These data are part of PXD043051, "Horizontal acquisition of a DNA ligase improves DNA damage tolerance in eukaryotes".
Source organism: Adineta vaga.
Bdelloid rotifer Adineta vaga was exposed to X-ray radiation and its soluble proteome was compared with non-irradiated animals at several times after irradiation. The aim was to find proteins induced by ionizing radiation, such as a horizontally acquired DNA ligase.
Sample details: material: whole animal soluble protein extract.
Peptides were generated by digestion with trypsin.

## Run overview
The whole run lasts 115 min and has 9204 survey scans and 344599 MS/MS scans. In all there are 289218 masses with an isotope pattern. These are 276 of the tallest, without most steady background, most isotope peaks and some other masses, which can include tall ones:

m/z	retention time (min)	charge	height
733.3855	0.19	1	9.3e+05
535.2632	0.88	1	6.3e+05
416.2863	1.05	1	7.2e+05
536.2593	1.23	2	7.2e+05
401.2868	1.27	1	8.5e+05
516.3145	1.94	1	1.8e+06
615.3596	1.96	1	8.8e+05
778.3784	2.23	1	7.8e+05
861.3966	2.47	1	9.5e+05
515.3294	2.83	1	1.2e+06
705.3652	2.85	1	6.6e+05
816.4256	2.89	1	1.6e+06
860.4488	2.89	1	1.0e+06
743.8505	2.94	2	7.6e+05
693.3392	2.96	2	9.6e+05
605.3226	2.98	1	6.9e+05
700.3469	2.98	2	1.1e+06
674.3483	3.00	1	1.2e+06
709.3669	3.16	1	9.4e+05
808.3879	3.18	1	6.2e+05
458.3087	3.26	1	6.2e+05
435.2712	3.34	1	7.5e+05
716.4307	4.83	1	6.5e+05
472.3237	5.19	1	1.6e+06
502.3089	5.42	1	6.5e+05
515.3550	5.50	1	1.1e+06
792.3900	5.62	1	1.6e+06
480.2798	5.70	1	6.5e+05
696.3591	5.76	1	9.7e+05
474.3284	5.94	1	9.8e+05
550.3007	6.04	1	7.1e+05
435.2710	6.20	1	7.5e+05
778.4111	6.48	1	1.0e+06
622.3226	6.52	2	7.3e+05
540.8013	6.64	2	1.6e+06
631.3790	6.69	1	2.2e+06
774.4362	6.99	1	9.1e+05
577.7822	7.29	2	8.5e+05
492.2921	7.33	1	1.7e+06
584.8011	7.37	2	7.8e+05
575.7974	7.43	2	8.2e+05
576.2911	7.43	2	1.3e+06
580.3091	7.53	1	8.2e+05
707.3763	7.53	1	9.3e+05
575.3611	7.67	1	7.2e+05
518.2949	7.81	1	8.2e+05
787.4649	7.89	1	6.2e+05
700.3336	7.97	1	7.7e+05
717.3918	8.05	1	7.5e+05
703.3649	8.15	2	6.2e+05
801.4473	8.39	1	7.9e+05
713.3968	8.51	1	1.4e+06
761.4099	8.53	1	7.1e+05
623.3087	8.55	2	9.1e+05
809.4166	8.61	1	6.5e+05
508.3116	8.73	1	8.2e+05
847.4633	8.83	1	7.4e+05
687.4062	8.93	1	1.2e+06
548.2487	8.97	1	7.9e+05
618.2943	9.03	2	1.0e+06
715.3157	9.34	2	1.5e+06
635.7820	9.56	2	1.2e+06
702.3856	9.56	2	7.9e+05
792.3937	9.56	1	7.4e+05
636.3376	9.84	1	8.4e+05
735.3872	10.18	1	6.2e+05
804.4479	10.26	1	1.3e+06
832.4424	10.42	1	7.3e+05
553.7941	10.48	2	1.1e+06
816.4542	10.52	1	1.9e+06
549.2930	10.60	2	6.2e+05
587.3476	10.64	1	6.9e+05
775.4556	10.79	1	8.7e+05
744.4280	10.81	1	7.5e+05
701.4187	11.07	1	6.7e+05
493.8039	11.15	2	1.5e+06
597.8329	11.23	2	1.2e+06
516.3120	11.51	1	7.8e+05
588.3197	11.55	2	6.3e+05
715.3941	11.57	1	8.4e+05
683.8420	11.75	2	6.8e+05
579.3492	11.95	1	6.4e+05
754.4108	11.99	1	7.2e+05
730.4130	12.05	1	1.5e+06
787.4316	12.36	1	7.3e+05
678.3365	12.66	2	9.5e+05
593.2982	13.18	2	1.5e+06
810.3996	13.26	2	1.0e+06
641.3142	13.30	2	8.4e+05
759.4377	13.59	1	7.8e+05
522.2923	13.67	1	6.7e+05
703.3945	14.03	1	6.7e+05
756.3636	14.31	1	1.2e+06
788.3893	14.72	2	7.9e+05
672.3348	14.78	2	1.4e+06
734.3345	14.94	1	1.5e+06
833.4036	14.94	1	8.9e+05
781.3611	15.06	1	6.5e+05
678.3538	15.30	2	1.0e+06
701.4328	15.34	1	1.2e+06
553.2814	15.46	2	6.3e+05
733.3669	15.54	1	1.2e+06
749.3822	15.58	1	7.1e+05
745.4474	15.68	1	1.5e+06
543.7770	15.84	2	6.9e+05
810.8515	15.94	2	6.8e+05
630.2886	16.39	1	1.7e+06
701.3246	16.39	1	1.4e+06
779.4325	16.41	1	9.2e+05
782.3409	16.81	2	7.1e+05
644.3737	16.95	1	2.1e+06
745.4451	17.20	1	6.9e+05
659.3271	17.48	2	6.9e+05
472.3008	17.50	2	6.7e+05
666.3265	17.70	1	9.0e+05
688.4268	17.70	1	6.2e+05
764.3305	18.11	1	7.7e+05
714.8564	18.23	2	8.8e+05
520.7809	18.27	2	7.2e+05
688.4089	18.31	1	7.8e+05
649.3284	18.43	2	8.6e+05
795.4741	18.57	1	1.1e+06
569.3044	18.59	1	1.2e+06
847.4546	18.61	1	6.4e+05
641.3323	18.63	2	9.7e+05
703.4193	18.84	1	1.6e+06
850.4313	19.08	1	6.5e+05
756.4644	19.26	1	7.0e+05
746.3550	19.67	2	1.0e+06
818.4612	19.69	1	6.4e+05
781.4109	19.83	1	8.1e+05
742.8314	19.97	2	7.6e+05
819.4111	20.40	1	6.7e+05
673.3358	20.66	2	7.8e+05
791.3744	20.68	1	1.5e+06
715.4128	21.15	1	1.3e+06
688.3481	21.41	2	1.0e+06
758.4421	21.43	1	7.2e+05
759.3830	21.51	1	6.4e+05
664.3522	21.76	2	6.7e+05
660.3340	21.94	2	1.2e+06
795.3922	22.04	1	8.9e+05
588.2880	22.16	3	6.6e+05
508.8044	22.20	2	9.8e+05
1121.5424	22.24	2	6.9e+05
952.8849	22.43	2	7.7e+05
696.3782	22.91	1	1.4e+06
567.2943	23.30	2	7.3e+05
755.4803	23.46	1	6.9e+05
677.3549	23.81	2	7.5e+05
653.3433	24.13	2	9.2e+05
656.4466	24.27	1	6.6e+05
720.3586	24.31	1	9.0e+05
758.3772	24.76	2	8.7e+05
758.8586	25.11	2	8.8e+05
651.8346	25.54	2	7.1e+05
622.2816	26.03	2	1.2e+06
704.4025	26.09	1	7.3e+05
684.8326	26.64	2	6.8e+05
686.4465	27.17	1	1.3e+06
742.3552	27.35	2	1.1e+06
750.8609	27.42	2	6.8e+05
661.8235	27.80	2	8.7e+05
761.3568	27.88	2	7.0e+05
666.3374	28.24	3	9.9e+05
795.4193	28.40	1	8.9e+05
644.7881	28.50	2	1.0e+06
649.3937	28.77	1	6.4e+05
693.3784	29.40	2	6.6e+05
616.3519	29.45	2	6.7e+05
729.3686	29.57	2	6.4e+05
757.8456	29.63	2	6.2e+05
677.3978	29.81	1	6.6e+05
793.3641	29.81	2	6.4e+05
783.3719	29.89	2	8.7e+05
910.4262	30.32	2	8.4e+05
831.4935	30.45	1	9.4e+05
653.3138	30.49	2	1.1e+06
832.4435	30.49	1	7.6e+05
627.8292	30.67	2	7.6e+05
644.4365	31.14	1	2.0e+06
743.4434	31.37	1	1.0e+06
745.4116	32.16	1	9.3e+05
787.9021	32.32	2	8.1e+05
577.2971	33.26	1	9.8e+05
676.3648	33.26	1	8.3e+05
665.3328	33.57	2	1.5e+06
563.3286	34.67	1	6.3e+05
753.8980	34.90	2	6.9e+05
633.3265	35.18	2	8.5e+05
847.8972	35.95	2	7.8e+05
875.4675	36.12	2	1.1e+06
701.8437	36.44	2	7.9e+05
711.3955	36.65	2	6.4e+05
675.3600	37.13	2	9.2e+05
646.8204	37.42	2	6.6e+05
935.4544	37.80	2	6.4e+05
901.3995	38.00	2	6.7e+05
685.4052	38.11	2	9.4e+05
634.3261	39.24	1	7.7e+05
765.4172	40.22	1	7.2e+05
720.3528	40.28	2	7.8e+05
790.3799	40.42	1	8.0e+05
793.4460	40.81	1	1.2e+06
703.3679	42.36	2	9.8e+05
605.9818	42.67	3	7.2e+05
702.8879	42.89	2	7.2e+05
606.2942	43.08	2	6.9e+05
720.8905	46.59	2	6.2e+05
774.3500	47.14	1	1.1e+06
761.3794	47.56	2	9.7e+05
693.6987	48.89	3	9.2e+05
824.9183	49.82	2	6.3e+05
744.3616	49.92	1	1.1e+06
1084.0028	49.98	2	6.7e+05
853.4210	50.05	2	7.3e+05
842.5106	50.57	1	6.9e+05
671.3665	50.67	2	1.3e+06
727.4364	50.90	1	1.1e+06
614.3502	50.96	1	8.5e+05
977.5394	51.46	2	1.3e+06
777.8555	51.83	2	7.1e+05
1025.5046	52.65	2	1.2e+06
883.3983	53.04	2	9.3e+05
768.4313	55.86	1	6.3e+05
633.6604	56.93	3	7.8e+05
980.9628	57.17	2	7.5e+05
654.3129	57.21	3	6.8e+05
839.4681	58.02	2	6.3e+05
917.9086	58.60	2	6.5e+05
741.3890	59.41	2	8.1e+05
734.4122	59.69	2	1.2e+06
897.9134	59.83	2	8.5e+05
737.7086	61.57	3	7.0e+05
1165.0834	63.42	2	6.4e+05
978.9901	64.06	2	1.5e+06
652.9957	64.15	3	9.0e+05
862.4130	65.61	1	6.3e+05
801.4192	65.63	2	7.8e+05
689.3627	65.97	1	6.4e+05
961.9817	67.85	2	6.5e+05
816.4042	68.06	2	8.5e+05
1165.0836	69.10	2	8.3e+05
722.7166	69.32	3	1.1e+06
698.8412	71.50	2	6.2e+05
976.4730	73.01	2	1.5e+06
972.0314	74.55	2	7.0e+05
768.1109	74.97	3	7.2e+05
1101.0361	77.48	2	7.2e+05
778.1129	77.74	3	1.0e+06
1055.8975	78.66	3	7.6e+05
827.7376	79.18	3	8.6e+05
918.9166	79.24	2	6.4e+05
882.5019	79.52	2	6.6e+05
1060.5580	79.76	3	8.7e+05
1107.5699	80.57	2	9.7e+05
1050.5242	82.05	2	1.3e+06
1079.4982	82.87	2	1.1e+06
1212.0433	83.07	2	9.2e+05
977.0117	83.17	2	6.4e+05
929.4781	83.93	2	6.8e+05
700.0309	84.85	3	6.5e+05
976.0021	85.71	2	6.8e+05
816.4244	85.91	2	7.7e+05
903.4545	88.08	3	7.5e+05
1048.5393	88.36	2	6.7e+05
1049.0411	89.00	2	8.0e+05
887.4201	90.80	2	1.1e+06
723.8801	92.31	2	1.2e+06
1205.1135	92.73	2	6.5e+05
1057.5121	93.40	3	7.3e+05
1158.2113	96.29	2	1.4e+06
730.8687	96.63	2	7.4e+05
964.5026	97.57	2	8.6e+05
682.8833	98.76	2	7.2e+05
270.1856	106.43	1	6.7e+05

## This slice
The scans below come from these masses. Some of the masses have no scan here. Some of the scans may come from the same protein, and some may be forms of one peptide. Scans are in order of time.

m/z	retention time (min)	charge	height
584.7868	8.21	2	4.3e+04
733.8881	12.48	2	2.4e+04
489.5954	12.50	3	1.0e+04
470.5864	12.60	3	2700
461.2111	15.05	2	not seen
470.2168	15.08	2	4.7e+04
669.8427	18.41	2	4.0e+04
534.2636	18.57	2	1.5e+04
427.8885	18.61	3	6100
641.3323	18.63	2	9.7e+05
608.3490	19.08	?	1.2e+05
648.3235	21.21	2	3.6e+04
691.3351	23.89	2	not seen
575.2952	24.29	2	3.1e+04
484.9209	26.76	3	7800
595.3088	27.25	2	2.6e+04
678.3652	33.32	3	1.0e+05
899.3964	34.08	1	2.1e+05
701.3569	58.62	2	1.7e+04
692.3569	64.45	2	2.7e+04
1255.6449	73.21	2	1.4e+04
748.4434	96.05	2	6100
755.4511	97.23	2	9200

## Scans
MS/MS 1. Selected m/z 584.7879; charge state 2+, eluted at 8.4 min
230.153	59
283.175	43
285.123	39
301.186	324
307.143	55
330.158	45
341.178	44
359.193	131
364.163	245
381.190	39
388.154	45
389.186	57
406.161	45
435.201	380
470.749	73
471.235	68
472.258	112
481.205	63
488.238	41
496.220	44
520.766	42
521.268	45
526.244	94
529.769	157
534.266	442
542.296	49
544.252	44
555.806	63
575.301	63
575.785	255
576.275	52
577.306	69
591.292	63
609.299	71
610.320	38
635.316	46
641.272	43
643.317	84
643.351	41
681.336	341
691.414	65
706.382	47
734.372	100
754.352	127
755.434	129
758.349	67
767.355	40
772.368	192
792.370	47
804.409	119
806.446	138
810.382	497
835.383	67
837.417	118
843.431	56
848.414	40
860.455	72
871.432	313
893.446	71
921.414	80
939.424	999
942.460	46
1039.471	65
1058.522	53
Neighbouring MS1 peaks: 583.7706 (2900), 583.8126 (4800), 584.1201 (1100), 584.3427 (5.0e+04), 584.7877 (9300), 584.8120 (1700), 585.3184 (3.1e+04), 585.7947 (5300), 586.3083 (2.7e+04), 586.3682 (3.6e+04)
Ion assignments: b2 at 230.153 | y2 at 307.143 | y6^2 at 341.178 | b3 at 359.193 | y3 at 364.163 | int EEF at 406.161 | y4 at 435.201 | b4 at 488.238 | y5 at 534.266 | parent-H2O^2 at 575.785 | parent-NH3^2 at 576.275 | y6 at 681.336 | a6 at 706.382 | b6 at 734.372 | y7-H2O at 792.370 | y7 at 810.382 | y8-H2O at 921.414 | y8 at 939.424
Match: TKEEFVAGC[Carbamidomethyl]K
Confidence: 0.99
Also possible: none

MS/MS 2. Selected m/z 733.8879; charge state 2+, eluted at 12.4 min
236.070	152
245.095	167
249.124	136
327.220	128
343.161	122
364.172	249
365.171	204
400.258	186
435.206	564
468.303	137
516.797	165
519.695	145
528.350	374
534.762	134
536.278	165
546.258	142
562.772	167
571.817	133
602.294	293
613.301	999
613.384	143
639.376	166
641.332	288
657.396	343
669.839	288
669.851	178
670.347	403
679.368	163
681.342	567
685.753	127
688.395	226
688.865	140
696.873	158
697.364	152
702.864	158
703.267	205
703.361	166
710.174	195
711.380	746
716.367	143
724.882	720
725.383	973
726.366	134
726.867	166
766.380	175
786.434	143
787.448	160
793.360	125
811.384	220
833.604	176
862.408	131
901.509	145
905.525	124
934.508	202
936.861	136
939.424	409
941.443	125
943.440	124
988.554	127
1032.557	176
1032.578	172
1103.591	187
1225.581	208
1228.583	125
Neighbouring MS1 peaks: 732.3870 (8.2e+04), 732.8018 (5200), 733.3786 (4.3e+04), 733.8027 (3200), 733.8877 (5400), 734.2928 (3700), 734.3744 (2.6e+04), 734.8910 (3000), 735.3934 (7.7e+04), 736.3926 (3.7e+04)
Ion assignments: no assignments
Match: not identified

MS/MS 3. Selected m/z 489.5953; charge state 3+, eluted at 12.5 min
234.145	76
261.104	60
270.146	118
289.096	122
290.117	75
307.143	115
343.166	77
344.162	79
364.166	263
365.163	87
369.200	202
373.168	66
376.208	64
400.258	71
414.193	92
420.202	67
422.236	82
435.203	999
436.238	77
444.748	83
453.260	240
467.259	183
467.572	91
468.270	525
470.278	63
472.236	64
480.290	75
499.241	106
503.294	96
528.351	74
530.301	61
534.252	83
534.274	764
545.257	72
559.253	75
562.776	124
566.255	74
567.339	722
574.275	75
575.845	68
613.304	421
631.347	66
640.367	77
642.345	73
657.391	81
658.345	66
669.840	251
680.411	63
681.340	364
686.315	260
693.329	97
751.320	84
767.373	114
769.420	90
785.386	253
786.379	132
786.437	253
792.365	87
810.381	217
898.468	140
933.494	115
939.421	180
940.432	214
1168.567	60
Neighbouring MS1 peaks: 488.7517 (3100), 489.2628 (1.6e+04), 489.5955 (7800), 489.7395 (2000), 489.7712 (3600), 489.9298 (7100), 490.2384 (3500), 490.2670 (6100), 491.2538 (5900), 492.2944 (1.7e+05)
Compared with scan 1, this peptide measures about 298.20 Da heavier. Shared peaks include that scan's y2, y3, y4, y5, y6, y7 and y8. Shifted by that mass: scan 1's b2 to 528.351 (b4 here), b3 to 657.391 (b5 here), b4 to 786.437 (b6 here).
Ion assignments: int AGC[Carbamidomethyl] at 289.096 | y2-NH3 at 290.117 | y2 at 307.143 | y3 at 364.166 | int LTK[Carbamidomethyl] at 400.258 | y4 at 435.203 | b7^2 at 467.259 | b4 at 528.351 | y5 at 534.274 | int TK[Carbamidomethyl]EE at 545.257 | y9^2 at 562.776 | y10^2 at 613.304 | b5-NH3 at 640.367 | b5 at 657.391 | y11^2 at 669.840 | y6 at 681.340 | b6-NH3 at 769.420 | b6 at 786.437 | y7-H2O at 792.365 | y7 at 810.381 | b7 at 933.494 | y8 at 939.421 | y8+i at 940.432
Match: KLTK[Carbamidomethyl]EEFVAGC[Carbamidomethyl]K
Confidence: 0.70
Also possible: none

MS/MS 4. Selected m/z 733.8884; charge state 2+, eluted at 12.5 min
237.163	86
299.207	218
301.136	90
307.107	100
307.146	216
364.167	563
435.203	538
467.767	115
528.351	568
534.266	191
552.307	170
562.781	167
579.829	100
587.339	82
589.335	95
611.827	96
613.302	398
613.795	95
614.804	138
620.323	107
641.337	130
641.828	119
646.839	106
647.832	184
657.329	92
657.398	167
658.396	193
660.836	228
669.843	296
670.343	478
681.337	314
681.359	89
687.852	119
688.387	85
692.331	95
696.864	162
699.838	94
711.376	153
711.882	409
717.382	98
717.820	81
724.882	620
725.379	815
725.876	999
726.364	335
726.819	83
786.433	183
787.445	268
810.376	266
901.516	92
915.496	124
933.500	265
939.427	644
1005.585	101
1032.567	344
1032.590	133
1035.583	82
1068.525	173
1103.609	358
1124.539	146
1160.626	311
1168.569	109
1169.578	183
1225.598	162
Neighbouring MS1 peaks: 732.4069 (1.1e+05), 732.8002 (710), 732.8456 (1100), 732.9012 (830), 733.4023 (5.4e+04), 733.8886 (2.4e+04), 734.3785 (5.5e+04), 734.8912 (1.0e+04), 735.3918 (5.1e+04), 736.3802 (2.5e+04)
Ion assignments: no assignments
Match: not identified

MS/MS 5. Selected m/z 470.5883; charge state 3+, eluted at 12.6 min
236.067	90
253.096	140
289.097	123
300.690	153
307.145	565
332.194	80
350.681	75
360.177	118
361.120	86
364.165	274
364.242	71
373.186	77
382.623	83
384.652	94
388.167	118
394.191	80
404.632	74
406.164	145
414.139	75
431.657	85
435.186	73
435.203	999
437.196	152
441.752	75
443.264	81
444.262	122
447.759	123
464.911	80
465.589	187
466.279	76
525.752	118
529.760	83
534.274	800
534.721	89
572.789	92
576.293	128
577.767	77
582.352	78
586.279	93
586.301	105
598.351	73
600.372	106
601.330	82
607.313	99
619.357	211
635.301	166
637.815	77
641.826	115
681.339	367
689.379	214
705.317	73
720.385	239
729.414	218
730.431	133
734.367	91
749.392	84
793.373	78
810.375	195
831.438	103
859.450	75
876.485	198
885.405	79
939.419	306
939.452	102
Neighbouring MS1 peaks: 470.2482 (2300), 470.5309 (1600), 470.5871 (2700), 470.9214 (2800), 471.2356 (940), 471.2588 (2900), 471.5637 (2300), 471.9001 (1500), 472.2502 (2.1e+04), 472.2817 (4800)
Relative to scan 1, this peptide measures about 241.18 Da heavier. Recurring here: scan 1's y2, y3, y4, y5, y6, y7 and y8. Moved by the same mass: that scan's b3 to 600.372 (b5 here), b4 to 729.414 (b6 here).
Ion assignments: int AGC[Carbamidomethyl] at 289.097 | b5^2 at 300.690 | y2 at 307.145 | y3 at 364.165 | int VAGC[Carbamidomethyl] at 388.167 | int EEF at 406.164 | y4 at 435.203 | parent-NH3^3 at 464.911 | y9-NH3^2 at 525.752 | y5 at 534.274 | b5 at 600.372 | y6 at 681.339 | b6 at 729.414 | y7 at 810.375 | b7-NH3 at 859.450 | b7 at 876.485 | y8 at 939.419
Match: KLTKEEFVAGC[Carbamidomethyl]K
Confidence: 0.99
Also possible: none

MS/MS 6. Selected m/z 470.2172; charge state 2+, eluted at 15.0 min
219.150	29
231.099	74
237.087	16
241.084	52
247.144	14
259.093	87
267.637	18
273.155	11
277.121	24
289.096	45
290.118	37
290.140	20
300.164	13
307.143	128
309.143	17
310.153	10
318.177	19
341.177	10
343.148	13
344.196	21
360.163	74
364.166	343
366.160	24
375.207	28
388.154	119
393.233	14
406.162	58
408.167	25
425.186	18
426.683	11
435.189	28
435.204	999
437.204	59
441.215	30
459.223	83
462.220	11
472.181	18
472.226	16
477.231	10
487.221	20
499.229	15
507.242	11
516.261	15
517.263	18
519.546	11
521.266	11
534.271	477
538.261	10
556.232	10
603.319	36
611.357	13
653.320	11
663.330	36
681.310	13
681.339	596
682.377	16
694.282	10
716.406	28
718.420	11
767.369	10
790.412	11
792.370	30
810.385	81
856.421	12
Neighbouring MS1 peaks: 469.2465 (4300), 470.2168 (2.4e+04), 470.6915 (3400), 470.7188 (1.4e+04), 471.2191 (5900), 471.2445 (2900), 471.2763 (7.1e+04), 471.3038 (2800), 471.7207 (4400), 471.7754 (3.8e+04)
Relative to scan 1, the neutral mass is about 229.14 Da lighter. Shared peaks include that scan's y2, y3, y4, y5, y6, y6^2 and y7. Moved by the same mass: scan 1's b4 to 259.093 (b2 here).
Ion assignments: int FV-CO at 219.150 | a2 at 231.099 | b2-H2O at 241.084 | int FV at 247.144 | b2 at 259.093 | y5^2 at 267.637 | int EF at 277.121 | int AGC[Carbamidomethyl] at 289.096 | y2-NH3 at 290.118 | y2 at 307.143 | y6^2 at 341.177 | y3 at 364.166 | int FVAG at 375.207 | b3-H2O at 388.154 | b3 at 406.162 | y4 at 435.204 | b4-H2O at 487.221 | y5 at 534.271 | y6 at 681.339 | y7-H2O at 792.370 | y7 at 810.385
Match: EEFVAGC[Carbamidomethyl]K
Confidence: 0.99
Also possible: none

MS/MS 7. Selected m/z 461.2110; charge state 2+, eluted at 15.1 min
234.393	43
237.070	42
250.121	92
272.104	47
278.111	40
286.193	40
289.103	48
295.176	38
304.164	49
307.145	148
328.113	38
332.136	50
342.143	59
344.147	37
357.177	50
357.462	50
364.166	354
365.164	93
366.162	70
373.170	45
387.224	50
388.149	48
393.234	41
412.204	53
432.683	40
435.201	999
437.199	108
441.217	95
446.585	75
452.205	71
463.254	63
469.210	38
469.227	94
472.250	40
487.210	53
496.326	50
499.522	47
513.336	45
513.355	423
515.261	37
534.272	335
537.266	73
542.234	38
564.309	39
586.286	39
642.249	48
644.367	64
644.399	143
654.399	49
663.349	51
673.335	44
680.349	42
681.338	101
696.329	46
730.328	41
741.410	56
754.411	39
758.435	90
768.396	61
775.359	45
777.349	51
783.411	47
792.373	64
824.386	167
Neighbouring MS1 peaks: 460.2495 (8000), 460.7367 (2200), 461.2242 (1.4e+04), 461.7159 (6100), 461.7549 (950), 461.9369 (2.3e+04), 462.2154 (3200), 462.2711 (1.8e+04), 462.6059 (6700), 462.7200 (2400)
Relative to scan 6, this peptide measures about 18.01 Da lighter. Recurring here: that scan's y2, y3, y4, y5 and y6. Moved by the same mass: scan 6's b3 to 388.149, y7 to 792.373.
Ion assignments: y2 at 307.145 | y3 at 364.166 | b3 at 388.149 | y4 at 435.201 | parent-H2O^2 at 452.205 | b4-H2O at 469.210 | b4 at 487.210 | y5 at 534.272 | y6 at 681.338 | y7-NH3 at 775.359 | y7 at 792.373
Match: EE[Dehydrated]FVAGC[Carbamidomethyl]K
Confidence: 0.50
Also possible: E[Dehydrated]EFVAGC[Carbamidomethyl]K 0.40

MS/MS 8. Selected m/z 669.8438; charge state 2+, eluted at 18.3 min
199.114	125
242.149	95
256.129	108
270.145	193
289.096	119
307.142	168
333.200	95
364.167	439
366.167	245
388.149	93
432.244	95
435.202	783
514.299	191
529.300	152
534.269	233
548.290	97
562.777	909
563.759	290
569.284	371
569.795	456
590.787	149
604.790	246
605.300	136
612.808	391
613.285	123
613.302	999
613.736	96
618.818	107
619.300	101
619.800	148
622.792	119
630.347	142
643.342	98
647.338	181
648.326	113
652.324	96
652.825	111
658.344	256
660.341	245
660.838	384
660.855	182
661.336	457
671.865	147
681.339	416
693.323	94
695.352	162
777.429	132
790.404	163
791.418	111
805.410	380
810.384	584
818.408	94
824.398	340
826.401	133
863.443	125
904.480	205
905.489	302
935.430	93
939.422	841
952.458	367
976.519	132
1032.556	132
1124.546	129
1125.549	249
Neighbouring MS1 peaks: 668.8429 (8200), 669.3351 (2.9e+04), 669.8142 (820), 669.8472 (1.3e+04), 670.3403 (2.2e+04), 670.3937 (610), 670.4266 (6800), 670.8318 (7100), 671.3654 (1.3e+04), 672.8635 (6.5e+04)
Relative to scan 5, this peptide measures about 71.07 Da lighter. Recurring here: scan 5's y2, y3, y4, y5, y6, y7 and y8. Shifted by that mass: scan 5's b5 to 529.300 (b4 here), b6 to 658.344 (b5 here), b7 to 805.410 (b6 here).
Ion assignments: int AGC[Carbamidomethyl] at 289.096 | y2 at 307.142 | y3 at 364.167 | y4 at 435.202 | b4 at 529.300 | y5 at 534.269 | y9^2 at 562.777 | y10-NH3^2 at 604.790 | y10^2 at 613.302 | a5 at 630.347 | b5 at 658.344 | parent-H2O^2 at 660.838 | parent-NH3^2 at 661.336 | y6 at 681.339 | b6 at 805.410 | y7 at 810.384 | b7 at 904.480 | y8 at 939.422 | y9 at 1124.546
Match: LTK[Carbamidomethyl]EEFVAGC[Carbamidomethyl]K
Confidence: 0.75
Also possible: none

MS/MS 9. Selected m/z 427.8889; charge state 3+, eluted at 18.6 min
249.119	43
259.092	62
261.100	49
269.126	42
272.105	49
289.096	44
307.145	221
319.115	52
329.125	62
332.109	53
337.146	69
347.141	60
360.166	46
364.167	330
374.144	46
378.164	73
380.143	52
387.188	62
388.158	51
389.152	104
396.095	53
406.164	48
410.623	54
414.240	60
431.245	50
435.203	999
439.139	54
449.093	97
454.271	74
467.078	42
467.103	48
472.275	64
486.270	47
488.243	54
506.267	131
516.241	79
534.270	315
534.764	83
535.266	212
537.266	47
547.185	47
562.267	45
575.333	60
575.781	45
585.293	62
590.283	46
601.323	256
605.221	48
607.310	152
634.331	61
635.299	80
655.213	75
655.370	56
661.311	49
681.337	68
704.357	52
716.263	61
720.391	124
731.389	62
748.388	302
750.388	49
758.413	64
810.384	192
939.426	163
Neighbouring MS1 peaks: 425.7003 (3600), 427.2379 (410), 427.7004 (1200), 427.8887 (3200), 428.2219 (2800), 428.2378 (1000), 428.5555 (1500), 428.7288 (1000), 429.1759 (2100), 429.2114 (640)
Against scan 1, the neutral mass is about 113.08 Da heavier. Shared peaks include scan 1's y2, y3, y4, y5, y6, y7 and y8. Moved by the same mass: that scan's b3 to 472.275 (b4 here), b4 to 601.323 (b5 here).
Ion assignments: int EE at 259.092 | int AGC[Carbamidomethyl] at 289.096 | y2 at 307.145 | y3-NH3 at 347.141 | y3 at 364.167 | int KEE at 387.188 | int EEF at 406.164 | y4 at 435.203 | b4-H2O at 454.271 | b4 at 472.275 | y5 at 534.270 | y10-H2O^2 at 575.781 | b5 at 601.323 | y6 at 681.337 | a6 at 720.391 | b6 at 748.388 | y7 at 810.384 | y8 at 939.426
Match: LTKEEFVAGC[Carbamidomethyl]K
Confidence: 0.99
Also possible: none

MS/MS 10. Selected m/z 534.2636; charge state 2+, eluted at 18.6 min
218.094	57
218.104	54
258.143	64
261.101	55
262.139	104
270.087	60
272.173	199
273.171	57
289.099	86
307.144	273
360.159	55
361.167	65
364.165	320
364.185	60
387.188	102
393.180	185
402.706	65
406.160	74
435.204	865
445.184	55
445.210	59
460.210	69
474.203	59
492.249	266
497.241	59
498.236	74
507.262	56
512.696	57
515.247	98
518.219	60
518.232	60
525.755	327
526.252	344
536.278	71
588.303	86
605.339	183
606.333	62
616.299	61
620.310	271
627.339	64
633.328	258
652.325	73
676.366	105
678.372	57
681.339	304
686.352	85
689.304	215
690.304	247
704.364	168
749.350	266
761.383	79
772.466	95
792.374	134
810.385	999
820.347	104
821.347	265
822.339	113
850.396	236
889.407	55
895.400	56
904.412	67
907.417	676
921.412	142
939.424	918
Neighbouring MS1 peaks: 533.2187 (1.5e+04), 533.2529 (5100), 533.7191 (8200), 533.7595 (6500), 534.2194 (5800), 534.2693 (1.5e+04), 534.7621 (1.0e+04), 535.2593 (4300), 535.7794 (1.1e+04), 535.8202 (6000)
Against scan 1, this peptide measures about 101.05 Da lighter. Recurring here: scan 1's y2, y3, y4, y6, y7 and y8. Moved by the same mass: that scan's b3 to 258.143 (b2 here), b4 to 387.188 (b3 here), b6 to 633.328 (b5 here).
Ion assignments: y4^2 at 218.104 | b2 at 258.143 | int AGC[Carbamidomethyl] at 289.099 | y2 at 307.144 | y3 at 364.165 | b3 at 387.188 | int EEF at 406.160 | y4 at 435.204 | parent-NH3^2 at 525.755 | parent-NH3^2+i at 526.252 | b5-NH3 at 616.299 | b5 at 633.328 | a6 at 676.366 | y6 at 681.339 | b6-H2O at 686.352 | b6 at 704.364 | b7 at 761.383 | y7-H2O at 792.374 | y7 at 810.385 | b8 at 921.412 | y8 at 939.424
Match: KEEFVAGC[Carbamidomethyl]K
Confidence: 0.99
Also possible: none

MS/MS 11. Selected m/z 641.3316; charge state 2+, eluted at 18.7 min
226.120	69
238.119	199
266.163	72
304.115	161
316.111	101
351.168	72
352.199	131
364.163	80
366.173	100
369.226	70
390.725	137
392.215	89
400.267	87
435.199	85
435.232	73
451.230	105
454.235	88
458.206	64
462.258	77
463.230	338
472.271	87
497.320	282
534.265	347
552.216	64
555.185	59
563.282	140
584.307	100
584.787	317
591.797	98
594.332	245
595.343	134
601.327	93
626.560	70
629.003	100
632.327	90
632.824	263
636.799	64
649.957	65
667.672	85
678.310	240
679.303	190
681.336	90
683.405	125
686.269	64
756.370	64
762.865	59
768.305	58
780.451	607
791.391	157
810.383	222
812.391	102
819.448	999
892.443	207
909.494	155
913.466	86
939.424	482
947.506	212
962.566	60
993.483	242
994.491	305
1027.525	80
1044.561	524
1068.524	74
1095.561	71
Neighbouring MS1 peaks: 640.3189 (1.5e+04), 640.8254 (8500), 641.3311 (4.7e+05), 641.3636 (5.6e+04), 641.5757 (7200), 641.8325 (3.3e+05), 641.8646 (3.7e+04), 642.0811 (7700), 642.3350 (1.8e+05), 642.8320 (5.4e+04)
The same neutral mass as scan 9, in a different charge state and at about the same time. Recurring here: scan 9's b4, b5, y3, y4, y5, y6, y7 and y8.
Ion assignments: y3 at 364.163 | y4 at 435.199 | b8-NH3^2 at 451.230 | b4 at 472.271 | y5 at 534.265 | y10^2 at 584.787 | b5 at 601.327 | parent-H2O^2 at 632.327 | parent-NH3^2 at 632.824 | y6 at 681.336 | y7 at 810.383 | y8 at 939.424
Match: LTKEEFVAGC[Carbamidomethyl]K
Confidence: 0.99
Also possible: none

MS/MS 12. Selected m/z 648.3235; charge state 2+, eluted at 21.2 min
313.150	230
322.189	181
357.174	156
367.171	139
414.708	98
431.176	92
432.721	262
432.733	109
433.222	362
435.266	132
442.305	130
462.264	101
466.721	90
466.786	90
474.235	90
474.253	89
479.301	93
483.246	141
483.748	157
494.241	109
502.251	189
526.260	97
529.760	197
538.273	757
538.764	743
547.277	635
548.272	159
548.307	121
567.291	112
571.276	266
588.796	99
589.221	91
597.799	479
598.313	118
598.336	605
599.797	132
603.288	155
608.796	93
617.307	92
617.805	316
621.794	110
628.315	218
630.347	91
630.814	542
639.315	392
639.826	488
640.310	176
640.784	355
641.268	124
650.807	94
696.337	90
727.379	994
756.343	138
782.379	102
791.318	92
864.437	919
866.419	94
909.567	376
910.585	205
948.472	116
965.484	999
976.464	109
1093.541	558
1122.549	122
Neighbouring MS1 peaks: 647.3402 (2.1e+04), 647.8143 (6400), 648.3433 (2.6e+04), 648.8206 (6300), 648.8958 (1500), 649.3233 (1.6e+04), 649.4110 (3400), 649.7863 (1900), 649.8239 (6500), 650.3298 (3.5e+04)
Ion assignments: b3-H2O at 313.150 | y2 at 322.189 | y6^2 at 432.721 | y3 at 435.266 | y7-H2O^2 at 474.235 | y7^2 at 483.246 | y7^2+i at 483.748 | y8-H2O^2 at 538.273 | y8-NH3^2 at 538.764 | y8^2 at 547.277 | y9-H2O^2 at 588.796 | y9^2 at 597.799 | parent-H2O^2 at 639.315 | y6 at 864.437 | y7 at 965.484 | y8 at 1093.541
Match: TTQTYEHIFR
Confidence: 0.98
Also possible: none

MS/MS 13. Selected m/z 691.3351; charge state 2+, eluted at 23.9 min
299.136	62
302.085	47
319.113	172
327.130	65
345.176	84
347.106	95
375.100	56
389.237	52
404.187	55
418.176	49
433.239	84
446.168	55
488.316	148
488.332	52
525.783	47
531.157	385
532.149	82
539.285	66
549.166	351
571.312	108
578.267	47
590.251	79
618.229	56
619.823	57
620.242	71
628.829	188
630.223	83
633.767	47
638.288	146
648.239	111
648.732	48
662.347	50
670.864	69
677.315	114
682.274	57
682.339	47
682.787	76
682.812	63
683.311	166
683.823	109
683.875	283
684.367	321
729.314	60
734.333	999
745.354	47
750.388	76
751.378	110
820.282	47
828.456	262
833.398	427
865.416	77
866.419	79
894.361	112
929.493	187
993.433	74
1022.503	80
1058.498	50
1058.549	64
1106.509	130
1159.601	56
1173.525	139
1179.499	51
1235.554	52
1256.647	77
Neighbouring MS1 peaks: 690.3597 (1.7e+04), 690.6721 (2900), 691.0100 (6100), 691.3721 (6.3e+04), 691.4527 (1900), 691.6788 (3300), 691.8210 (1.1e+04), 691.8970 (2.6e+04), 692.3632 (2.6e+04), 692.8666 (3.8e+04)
Ion assignments: no assignments
Match: unidentified

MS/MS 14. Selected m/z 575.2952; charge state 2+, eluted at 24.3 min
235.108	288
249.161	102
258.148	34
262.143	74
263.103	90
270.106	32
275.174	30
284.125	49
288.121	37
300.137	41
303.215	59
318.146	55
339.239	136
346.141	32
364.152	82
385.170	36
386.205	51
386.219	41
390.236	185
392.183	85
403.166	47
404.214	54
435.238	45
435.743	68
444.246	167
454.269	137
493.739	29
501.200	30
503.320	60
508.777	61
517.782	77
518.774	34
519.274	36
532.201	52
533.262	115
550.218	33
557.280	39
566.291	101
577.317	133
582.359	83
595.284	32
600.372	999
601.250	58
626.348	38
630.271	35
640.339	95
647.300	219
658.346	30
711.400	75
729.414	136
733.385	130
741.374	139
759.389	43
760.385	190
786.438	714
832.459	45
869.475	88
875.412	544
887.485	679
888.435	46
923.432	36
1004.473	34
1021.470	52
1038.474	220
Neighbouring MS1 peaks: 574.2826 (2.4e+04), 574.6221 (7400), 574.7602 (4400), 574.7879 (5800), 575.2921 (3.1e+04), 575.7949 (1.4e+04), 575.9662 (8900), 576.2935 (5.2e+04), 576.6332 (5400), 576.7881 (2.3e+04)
Ion assignments: a2 at 235.108 | y2 at 262.143 | b2 at 263.103 | int GEP at 284.125 | int TGE at 288.121 | int PLK at 339.239 | b3-H2O at 346.141 | b3 at 364.152 | int TGEP at 385.170 | y3 at 390.236 | b4-H2O at 403.166 | y8-H2O^2 at 435.238 | y8^2 at 444.246 | int PLKD at 454.269 | y4 at 503.320 | y9-H2O^2 at 508.777 | y9^2 at 517.782 | b5-H2O at 532.201 | b5 at 550.218 | parent-H2O^2 at 566.291 | y5-H2O at 582.359 | y5 at 600.372 | y6-H2O at 711.400 | y6 at 729.414 | y7 at 786.438 | y8-H2O at 869.475 | y8 at 887.485
Match: DFTGEPLKDK
Confidence: 0.99
Also possible: none

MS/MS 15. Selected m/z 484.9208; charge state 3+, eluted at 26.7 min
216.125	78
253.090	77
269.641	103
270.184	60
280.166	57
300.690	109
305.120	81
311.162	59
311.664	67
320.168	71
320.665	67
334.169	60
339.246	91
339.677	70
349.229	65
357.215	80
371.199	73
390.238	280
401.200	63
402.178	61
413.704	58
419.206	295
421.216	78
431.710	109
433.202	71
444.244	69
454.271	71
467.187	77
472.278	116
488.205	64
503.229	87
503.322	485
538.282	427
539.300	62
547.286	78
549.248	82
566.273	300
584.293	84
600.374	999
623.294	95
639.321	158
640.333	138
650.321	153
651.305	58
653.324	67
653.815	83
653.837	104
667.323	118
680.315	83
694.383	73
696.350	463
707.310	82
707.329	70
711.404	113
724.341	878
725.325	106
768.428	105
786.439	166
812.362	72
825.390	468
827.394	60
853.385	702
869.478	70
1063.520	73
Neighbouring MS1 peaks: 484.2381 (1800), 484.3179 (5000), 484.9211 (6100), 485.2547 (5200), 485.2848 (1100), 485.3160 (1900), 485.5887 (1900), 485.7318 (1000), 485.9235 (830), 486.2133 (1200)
Against scan 14, the neutral mass is about 303.16 Da heavier. The peaks in common include that scan's y3, y4, y5, y7 and y8^2. Shifted by that mass: scan 14's b2 to 566.273 (b4 here), b3 to 667.323 (b5 here), b5 to 853.385 (b7 here).
Ion assignments: y5^2 at 300.690 | b5^2 at 334.169 | int LKD at 357.215 | y3 at 390.238 | b3-H2O at 401.200 | b3-NH3 at 402.178 | b3 at 419.206 | y8^2 at 444.244 | int PLKD at 454.271 | y4 at 503.322 | a4 at 538.282 | b4-NH3 at 549.248 | b4 at 566.273 | y5 at 600.374 | b5 at 667.323 | a6 at 696.350 | b6-NH3 at 707.310 | y6-H2O at 711.404 | b6 at 724.341 | y7-H2O at 768.428 | y7 at 786.439 | a7 at 825.390 | b7 at 853.385 | y8-H2O at 869.478 | b9 at 1063.520
Match: FRDFTGEPLKDK
Confidence: 0.99
Also possible: none

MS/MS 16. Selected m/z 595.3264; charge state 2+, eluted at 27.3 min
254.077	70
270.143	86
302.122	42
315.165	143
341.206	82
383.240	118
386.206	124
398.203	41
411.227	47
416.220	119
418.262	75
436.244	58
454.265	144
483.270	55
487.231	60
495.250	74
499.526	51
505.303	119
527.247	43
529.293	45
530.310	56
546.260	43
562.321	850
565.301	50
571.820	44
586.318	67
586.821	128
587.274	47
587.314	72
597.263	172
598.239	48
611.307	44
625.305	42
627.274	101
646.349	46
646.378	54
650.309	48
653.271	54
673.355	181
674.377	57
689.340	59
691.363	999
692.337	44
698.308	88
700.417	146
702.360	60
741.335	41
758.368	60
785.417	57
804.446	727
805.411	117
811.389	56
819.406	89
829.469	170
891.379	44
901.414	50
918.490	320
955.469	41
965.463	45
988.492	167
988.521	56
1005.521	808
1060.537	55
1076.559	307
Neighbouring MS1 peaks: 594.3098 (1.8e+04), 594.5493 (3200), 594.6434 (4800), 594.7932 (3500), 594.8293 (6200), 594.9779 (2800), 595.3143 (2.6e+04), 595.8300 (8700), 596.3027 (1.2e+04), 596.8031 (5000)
Ion assignments: int SNL at 315.165 | b4 at 386.206 | y5 at 505.303 | y6 at 562.321 | parent-H2O^2 at 586.318 | b6-NH3 at 611.307 | y7-H2O at 673.355 | y7 at 691.363 | y8 at 804.446 | b9-H2O at 811.389 | y9 at 918.490 | y10-NH3 at 988.492 | y10 at 1005.521 | y11 at 1076.559
Match: LASNLEGSGITK
Confidence: 0.99
Also possible: none

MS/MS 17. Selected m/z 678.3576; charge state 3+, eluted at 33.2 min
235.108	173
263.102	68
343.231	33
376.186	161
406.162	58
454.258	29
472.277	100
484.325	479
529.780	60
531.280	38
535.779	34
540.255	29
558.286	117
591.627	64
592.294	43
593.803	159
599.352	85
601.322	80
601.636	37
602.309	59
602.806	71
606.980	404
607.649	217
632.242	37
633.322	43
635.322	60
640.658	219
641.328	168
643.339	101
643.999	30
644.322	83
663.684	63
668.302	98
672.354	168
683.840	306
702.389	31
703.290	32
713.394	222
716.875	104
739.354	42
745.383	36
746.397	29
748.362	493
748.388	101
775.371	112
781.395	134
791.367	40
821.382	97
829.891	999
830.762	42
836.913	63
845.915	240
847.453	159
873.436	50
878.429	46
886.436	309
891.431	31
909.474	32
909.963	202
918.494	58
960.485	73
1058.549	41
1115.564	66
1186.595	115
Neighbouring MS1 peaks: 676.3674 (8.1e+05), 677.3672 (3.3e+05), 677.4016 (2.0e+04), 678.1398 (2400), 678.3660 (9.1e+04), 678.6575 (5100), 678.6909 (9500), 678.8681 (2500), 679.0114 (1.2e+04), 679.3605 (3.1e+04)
Relative to scan 11, the neutral mass is about 751.40 Da heavier. Recurring here: scan 11's b4 and b5. Shifted by that mass, divided by the ion's charge: scan 11's y3 to 1115.564 (y9 here), y4 to 1186.595 (y10 here), y10^2 to 960.485 (y16^2 here).
Ion assignments: b3 at 343.231 | int EFV at 376.186 | int EEF at 406.162 | b4 at 472.277 | y4 at 484.325 | y8^2 at 529.780 | y9^2 at 558.286 | y10^2 at 593.803 | y5 at 599.352 | b5 at 601.322 | y15^3 at 606.980 | y16^3 at 640.658 | y11^2 at 643.339 | parent-H2O^3 at 672.354 | y6 at 713.394 | y12^2 at 716.875 | b6 at 748.388 | b13^2 at 775.371 | y13^2 at 781.395 | y14-H2O^2 at 836.913 | y14^2 at 845.915 | b7 at 847.453 | b15^2 at 873.436 | y15^2 at 909.963 | b8 at 918.494 | y16^2 at 960.485 | y8 at 1058.549 | y9 at 1115.564 | y10 at 1186.595
Match: LTKEEFVAGC[Carbamidomethyl]K[Carbamidomethyl]NDPVIR
Confidence: 0.90
Also possible: none

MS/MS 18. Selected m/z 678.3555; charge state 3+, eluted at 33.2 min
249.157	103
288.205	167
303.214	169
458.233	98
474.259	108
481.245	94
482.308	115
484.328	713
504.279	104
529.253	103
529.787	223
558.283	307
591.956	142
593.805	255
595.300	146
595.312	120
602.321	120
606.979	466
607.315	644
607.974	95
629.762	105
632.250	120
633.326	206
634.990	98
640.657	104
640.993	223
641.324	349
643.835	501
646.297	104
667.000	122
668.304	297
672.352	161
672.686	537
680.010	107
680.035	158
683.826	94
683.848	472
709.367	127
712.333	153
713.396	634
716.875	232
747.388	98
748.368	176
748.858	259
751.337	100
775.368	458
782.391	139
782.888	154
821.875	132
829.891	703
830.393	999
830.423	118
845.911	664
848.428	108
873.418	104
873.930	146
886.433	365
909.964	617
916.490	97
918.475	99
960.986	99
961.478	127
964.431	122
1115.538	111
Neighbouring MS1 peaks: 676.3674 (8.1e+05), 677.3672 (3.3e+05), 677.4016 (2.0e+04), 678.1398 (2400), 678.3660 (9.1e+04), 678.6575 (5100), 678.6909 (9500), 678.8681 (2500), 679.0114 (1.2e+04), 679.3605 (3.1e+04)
Same precursor as scan 17 and at about the same time. Recurring here: scan 17's y6, y9^2, y10^2, y12^2, y14^2, y15^2, y15^3 and y16^3.
Ion assignments: y2 at 288.205 | y4 at 484.328 | y9^2 at 558.283 | y10^2 at 593.805 | y15^3 at 606.979 | y15^3+i at 607.315 | y16^3 at 640.657 | y16^3+i at 640.993 | y16^3+2i at 641.324 | parent-H2O^3 at 672.352 | parent-NH3^3 at 672.686 | y6 at 713.396 | y12^2 at 716.875 | b13^2 at 775.368 | b7-NH3 at 830.423 | y14^2 at 845.911 | b15^2 at 873.418 | y15^2 at 909.964 | b8 at 918.475
Match: LTKEEFVAGC[Carbamidomethyl]K[Carbamidomethyl]NDPVIR
Confidence: 0.75
Also possible: none

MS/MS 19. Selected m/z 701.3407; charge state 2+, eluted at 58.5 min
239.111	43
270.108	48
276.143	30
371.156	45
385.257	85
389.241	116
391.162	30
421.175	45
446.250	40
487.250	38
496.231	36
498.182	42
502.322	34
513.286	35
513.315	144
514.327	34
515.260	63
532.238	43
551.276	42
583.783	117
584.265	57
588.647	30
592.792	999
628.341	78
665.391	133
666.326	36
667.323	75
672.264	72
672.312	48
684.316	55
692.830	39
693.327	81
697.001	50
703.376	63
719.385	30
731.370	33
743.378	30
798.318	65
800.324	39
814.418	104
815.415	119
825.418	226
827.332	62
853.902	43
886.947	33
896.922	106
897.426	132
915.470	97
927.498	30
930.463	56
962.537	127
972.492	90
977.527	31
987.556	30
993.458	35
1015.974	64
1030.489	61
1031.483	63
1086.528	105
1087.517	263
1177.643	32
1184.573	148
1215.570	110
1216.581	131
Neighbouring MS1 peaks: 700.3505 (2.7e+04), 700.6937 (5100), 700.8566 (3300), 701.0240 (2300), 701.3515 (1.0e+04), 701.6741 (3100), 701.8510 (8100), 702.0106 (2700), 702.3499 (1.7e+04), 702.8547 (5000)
Ion assignments: y3 at 389.241 | y4 at 502.322 | y5 at 665.391 | parent-NH3^2 at 692.830 | y6 at 825.418 | y7 at 972.492 | y8 at 1086.528 | y9 at 1215.570 | y9+i at 1216.581
Match: SVENFC[Carbamidomethyl]YILEK
Confidence: 0.99
Also possible: none
Probably mixed in: AFPGDTWDQPLR (2+), giving y3 at 385.257 | y4 at 513.315 | y5 at 628.341 | y6 at 814.418 | y7 at 915.470 | y8 at 1030.489 | y9 at 1087.517 | y10 at 1184.573

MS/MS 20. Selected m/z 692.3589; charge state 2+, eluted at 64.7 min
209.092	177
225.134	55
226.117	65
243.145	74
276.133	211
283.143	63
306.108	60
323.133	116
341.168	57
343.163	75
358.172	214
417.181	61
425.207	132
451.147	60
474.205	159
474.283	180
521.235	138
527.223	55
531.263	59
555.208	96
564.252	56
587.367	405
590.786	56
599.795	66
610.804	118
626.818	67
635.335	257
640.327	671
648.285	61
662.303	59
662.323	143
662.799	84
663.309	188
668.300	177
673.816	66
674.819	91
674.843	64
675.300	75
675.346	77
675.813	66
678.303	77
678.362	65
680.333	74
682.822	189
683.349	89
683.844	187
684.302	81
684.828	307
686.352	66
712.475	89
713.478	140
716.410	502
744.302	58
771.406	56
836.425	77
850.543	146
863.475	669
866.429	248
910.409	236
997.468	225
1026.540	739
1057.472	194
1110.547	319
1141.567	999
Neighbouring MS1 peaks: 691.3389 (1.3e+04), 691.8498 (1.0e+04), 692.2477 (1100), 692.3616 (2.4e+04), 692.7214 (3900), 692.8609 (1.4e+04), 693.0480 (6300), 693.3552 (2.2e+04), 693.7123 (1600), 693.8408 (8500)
Ion assignments: b2-H2O at 225.134 | b2-NH3 at 226.117 | b2 at 243.145 | b3 at 358.172 | y3 at 474.283 | b4 at 521.235 | int DYFE at 555.208 | y4 at 587.367 | y9-NH3^2 at 626.818 | y9^2 at 635.335 | b5 at 668.300 | parent-H2O^2 at 683.349 | parent-NH3^2 at 683.844 | y5 at 716.410 | y6 at 863.475 | y7 at 1026.540 | y8 at 1141.567
Match: NKDYFELWIR
Confidence: 0.99
Also possible: none

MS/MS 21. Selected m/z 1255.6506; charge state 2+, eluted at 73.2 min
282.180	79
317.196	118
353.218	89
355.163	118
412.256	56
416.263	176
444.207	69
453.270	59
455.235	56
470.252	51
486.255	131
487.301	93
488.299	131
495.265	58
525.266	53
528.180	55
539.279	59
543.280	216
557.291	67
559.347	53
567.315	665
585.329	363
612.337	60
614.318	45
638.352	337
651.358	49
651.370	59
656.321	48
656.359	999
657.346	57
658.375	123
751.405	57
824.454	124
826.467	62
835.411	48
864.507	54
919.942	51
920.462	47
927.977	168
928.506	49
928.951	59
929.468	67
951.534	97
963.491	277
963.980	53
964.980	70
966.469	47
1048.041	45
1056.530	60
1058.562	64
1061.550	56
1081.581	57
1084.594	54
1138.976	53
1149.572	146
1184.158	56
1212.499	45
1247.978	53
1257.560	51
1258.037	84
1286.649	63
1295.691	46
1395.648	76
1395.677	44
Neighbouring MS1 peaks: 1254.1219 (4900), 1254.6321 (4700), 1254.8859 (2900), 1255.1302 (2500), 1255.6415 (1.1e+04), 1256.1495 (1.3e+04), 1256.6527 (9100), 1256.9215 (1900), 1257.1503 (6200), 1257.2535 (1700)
Ion assignments: y3 at 317.196 | y4 at 416.263 | b5 at 486.255 | y5 at 487.301 | b6-H2O at 567.315 | b6 at 585.329 | b7-H2O at 638.352 | b7 at 656.359 | y7 at 751.405 | b9 at 824.454 | y16-NH3^2 at 835.411 | y8 at 864.507 | y18^2 at 927.977 | y9 at 951.534 | y19^2 at 963.491 | y21-NH3^2 at 1048.041 | y21^2 at 1056.530 | b11 at 1058.562 | y23^2 at 1149.572
Match: IVDASVAPASFSANTQSLTYAVAAR
Confidence: 0.99
Also possible: none

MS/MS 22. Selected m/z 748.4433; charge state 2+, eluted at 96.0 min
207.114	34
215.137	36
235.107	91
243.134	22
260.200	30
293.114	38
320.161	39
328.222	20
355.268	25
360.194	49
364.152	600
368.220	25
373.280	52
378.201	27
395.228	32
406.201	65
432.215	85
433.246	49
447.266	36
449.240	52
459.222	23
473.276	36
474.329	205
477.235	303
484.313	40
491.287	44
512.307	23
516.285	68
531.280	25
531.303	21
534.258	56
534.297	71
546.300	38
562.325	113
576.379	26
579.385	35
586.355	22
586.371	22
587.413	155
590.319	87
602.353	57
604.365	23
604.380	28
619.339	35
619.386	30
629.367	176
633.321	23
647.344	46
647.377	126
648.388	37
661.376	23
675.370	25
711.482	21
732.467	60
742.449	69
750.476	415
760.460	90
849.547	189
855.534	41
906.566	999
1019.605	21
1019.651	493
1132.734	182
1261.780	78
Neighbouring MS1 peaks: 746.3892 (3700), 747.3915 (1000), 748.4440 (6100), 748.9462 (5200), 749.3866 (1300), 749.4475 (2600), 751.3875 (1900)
Ion assignments: a2 at 207.114 | b2 at 235.107 | int EL at 243.134 | y2 at 260.200 | int YE at 293.114 | int GVY at 320.161 | int LTL at 328.222 | y3-H2O at 355.268 | int YLT-H2O at 360.194 | b3 at 364.152 | y3 at 373.280 | int YLT at 378.201 | int YEL at 406.201 | int LGVY at 433.246 | a4 at 449.240 | b4-H2O at 459.222 | y4 at 474.329 | b4 at 477.235 | int YLTL at 491.287 | a5 at 562.325 | y5 at 587.413 | b5 at 590.319 | b6 at 647.344 | y6-H2O at 732.467 | y6 at 750.476 | y7 at 849.547 | y8 at 906.566 | y9 at 1019.651 | y10 at 1132.734 | y11 at 1261.780
Match: AYELLGVYLTLLK
Confidence: 0.99
Also possible: none

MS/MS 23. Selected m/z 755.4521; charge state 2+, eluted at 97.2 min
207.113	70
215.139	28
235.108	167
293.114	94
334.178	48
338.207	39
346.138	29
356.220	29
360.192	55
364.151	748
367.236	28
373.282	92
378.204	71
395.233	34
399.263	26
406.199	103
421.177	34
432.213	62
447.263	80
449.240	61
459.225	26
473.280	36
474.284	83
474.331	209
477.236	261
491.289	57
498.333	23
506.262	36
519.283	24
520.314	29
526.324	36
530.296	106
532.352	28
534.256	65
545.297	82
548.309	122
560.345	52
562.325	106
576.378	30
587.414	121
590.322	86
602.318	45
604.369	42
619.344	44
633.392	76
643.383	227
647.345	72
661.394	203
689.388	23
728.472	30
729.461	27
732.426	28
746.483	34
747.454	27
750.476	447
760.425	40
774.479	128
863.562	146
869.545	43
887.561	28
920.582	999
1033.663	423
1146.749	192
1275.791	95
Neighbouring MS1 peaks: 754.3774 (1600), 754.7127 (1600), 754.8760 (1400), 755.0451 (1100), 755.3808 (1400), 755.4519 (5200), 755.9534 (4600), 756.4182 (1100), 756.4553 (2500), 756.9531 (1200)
Ion assignments: a2 at 207.113 | int LT at 215.139 | b2 at 235.108 | int YE at 293.114 | int GIY at 334.178 | int ELL-H2O at 338.207 | b3-H2O at 346.138 | int ELL at 356.220 | int YLT-H2O at 360.192 | b3 at 364.151 | y3 at 373.282 | int YLT at 378.204 | int YEL at 406.199 | int LGIY at 447.263 | a4 at 449.240 | b4-H2O at 459.225 | y4 at 474.331 | b4 at 477.236 | int IYLT at 491.289 | int YELL at 519.283 | a5 at 562.325 | y5 at 587.414 | b5 at 590.322 | a6 at 619.344 | b6 at 647.345 | a7 at 732.426 | y6 at 750.476 | b7 at 760.425 | y7 at 863.562 | y8 at 920.582 | y9 at 1033.663 | y10 at 1146.749 | y11 at 1275.791
Match: AYELLGIYLTLLK
Confidence: 0.99
Also possible: none

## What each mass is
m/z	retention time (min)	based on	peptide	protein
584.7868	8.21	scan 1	TKEEFVAGC[Carbamidomethyl]K	EF-hand domain-containing protein (A0A813V7W7)
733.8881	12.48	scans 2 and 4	unlabelled	-
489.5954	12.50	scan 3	KLTK[Carbamidomethyl]EEFVAGC[Carbamidomethyl]K (uncertain)	EF-hand domain-containing protein (A0A813V7W7), if the peptide is right
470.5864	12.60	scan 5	KLTKEEFVAGC[Carbamidomethyl]K	EF-hand domain-containing protein (A0A813V7W7)
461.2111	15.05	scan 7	EE[Dehydrated]FVAGC[Carbamidomethyl]K (site uncertain)	EF-hand domain-containing protein (A0A813V7W7)
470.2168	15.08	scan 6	EEFVAGC[Carbamidomethyl]K	EF-hand domain-containing protein (A0A813V7W7)
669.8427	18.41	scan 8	LTK[Carbamidomethyl]EEFVAGC[Carbamidomethyl]K (uncertain)	EF-hand domain-containing protein (A0A813V7W7), if the peptide is right
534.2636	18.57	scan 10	KEEFVAGC[Carbamidomethyl]K	EF-hand domain-containing protein (A0A813V7W7)
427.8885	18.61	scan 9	LTKEEFVAGC[Carbamidomethyl]K	EF-hand domain-containing protein (A0A813V7W7)
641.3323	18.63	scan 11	LTKEEFVAGC[Carbamidomethyl]K	EF-hand domain-containing protein (A0A813V7W7)
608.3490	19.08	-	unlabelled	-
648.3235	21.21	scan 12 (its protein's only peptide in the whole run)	TTQTYEHIFR	Uncharacterized protein (A0A814T084) (rests on one peptide)
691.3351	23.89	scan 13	unlabelled	-
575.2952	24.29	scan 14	DFTGEPLKDK	Barrier-to-autointegration factor (A0A814DDV5)
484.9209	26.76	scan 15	FRDFTGEPLKDK	Barrier-to-autointegration factor (A0A814DDV5)
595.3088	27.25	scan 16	LASNLEGSGITK	a variant or close relative of Barrier-to-autointegration factor (A0A814DDV5)
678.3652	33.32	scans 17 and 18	LTKEEFVAGC[Carbamidomethyl]K[Carbamidomethyl]NDPVIR	EF-hand domain-containing protein (A0A813V7W7)
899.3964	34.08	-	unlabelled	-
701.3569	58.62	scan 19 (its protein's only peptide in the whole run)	SVENFC[Carbamidomethyl]YILEK	DUF4590 domain-containing protein (A0A814GDA4) (rests on one peptide)
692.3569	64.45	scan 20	NKDYFELWIR	Barrier-to-autointegration factor (A0A814DDV5)
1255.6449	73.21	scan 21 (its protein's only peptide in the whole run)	IVDASVAPASFSANTQSLTYAVAAR	Uncharacterized protein (A0A814ZJV9) (rests on one peptide)
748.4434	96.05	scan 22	AYELLGVYLTLLK	a variant or close relative of Barrier-to-autointegration factor (A0A814DDV5)
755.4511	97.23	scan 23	AYELLGIYLTLLK	Barrier-to-autointegration factor (A0A814DDV5)

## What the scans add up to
- Scans 1, 5, 6, 7, 9, 10, 11 and 17: 6 peptides of EF-hand domain-containing protein (EDS130_LOCUS6691, A0A813V7W7, Adineta ricciae). These scans cover residues 190-207 of its 214 residues. Scans 3, 8 and 18 may belong here too.
- Scans 14, 15, 16, 20, 22 and 23: 6 peptides of Barrier-to-autointegration factor (EDS130_LOCUS12453, A0A814DDV5, Adineta ricciae) or of its close relatives.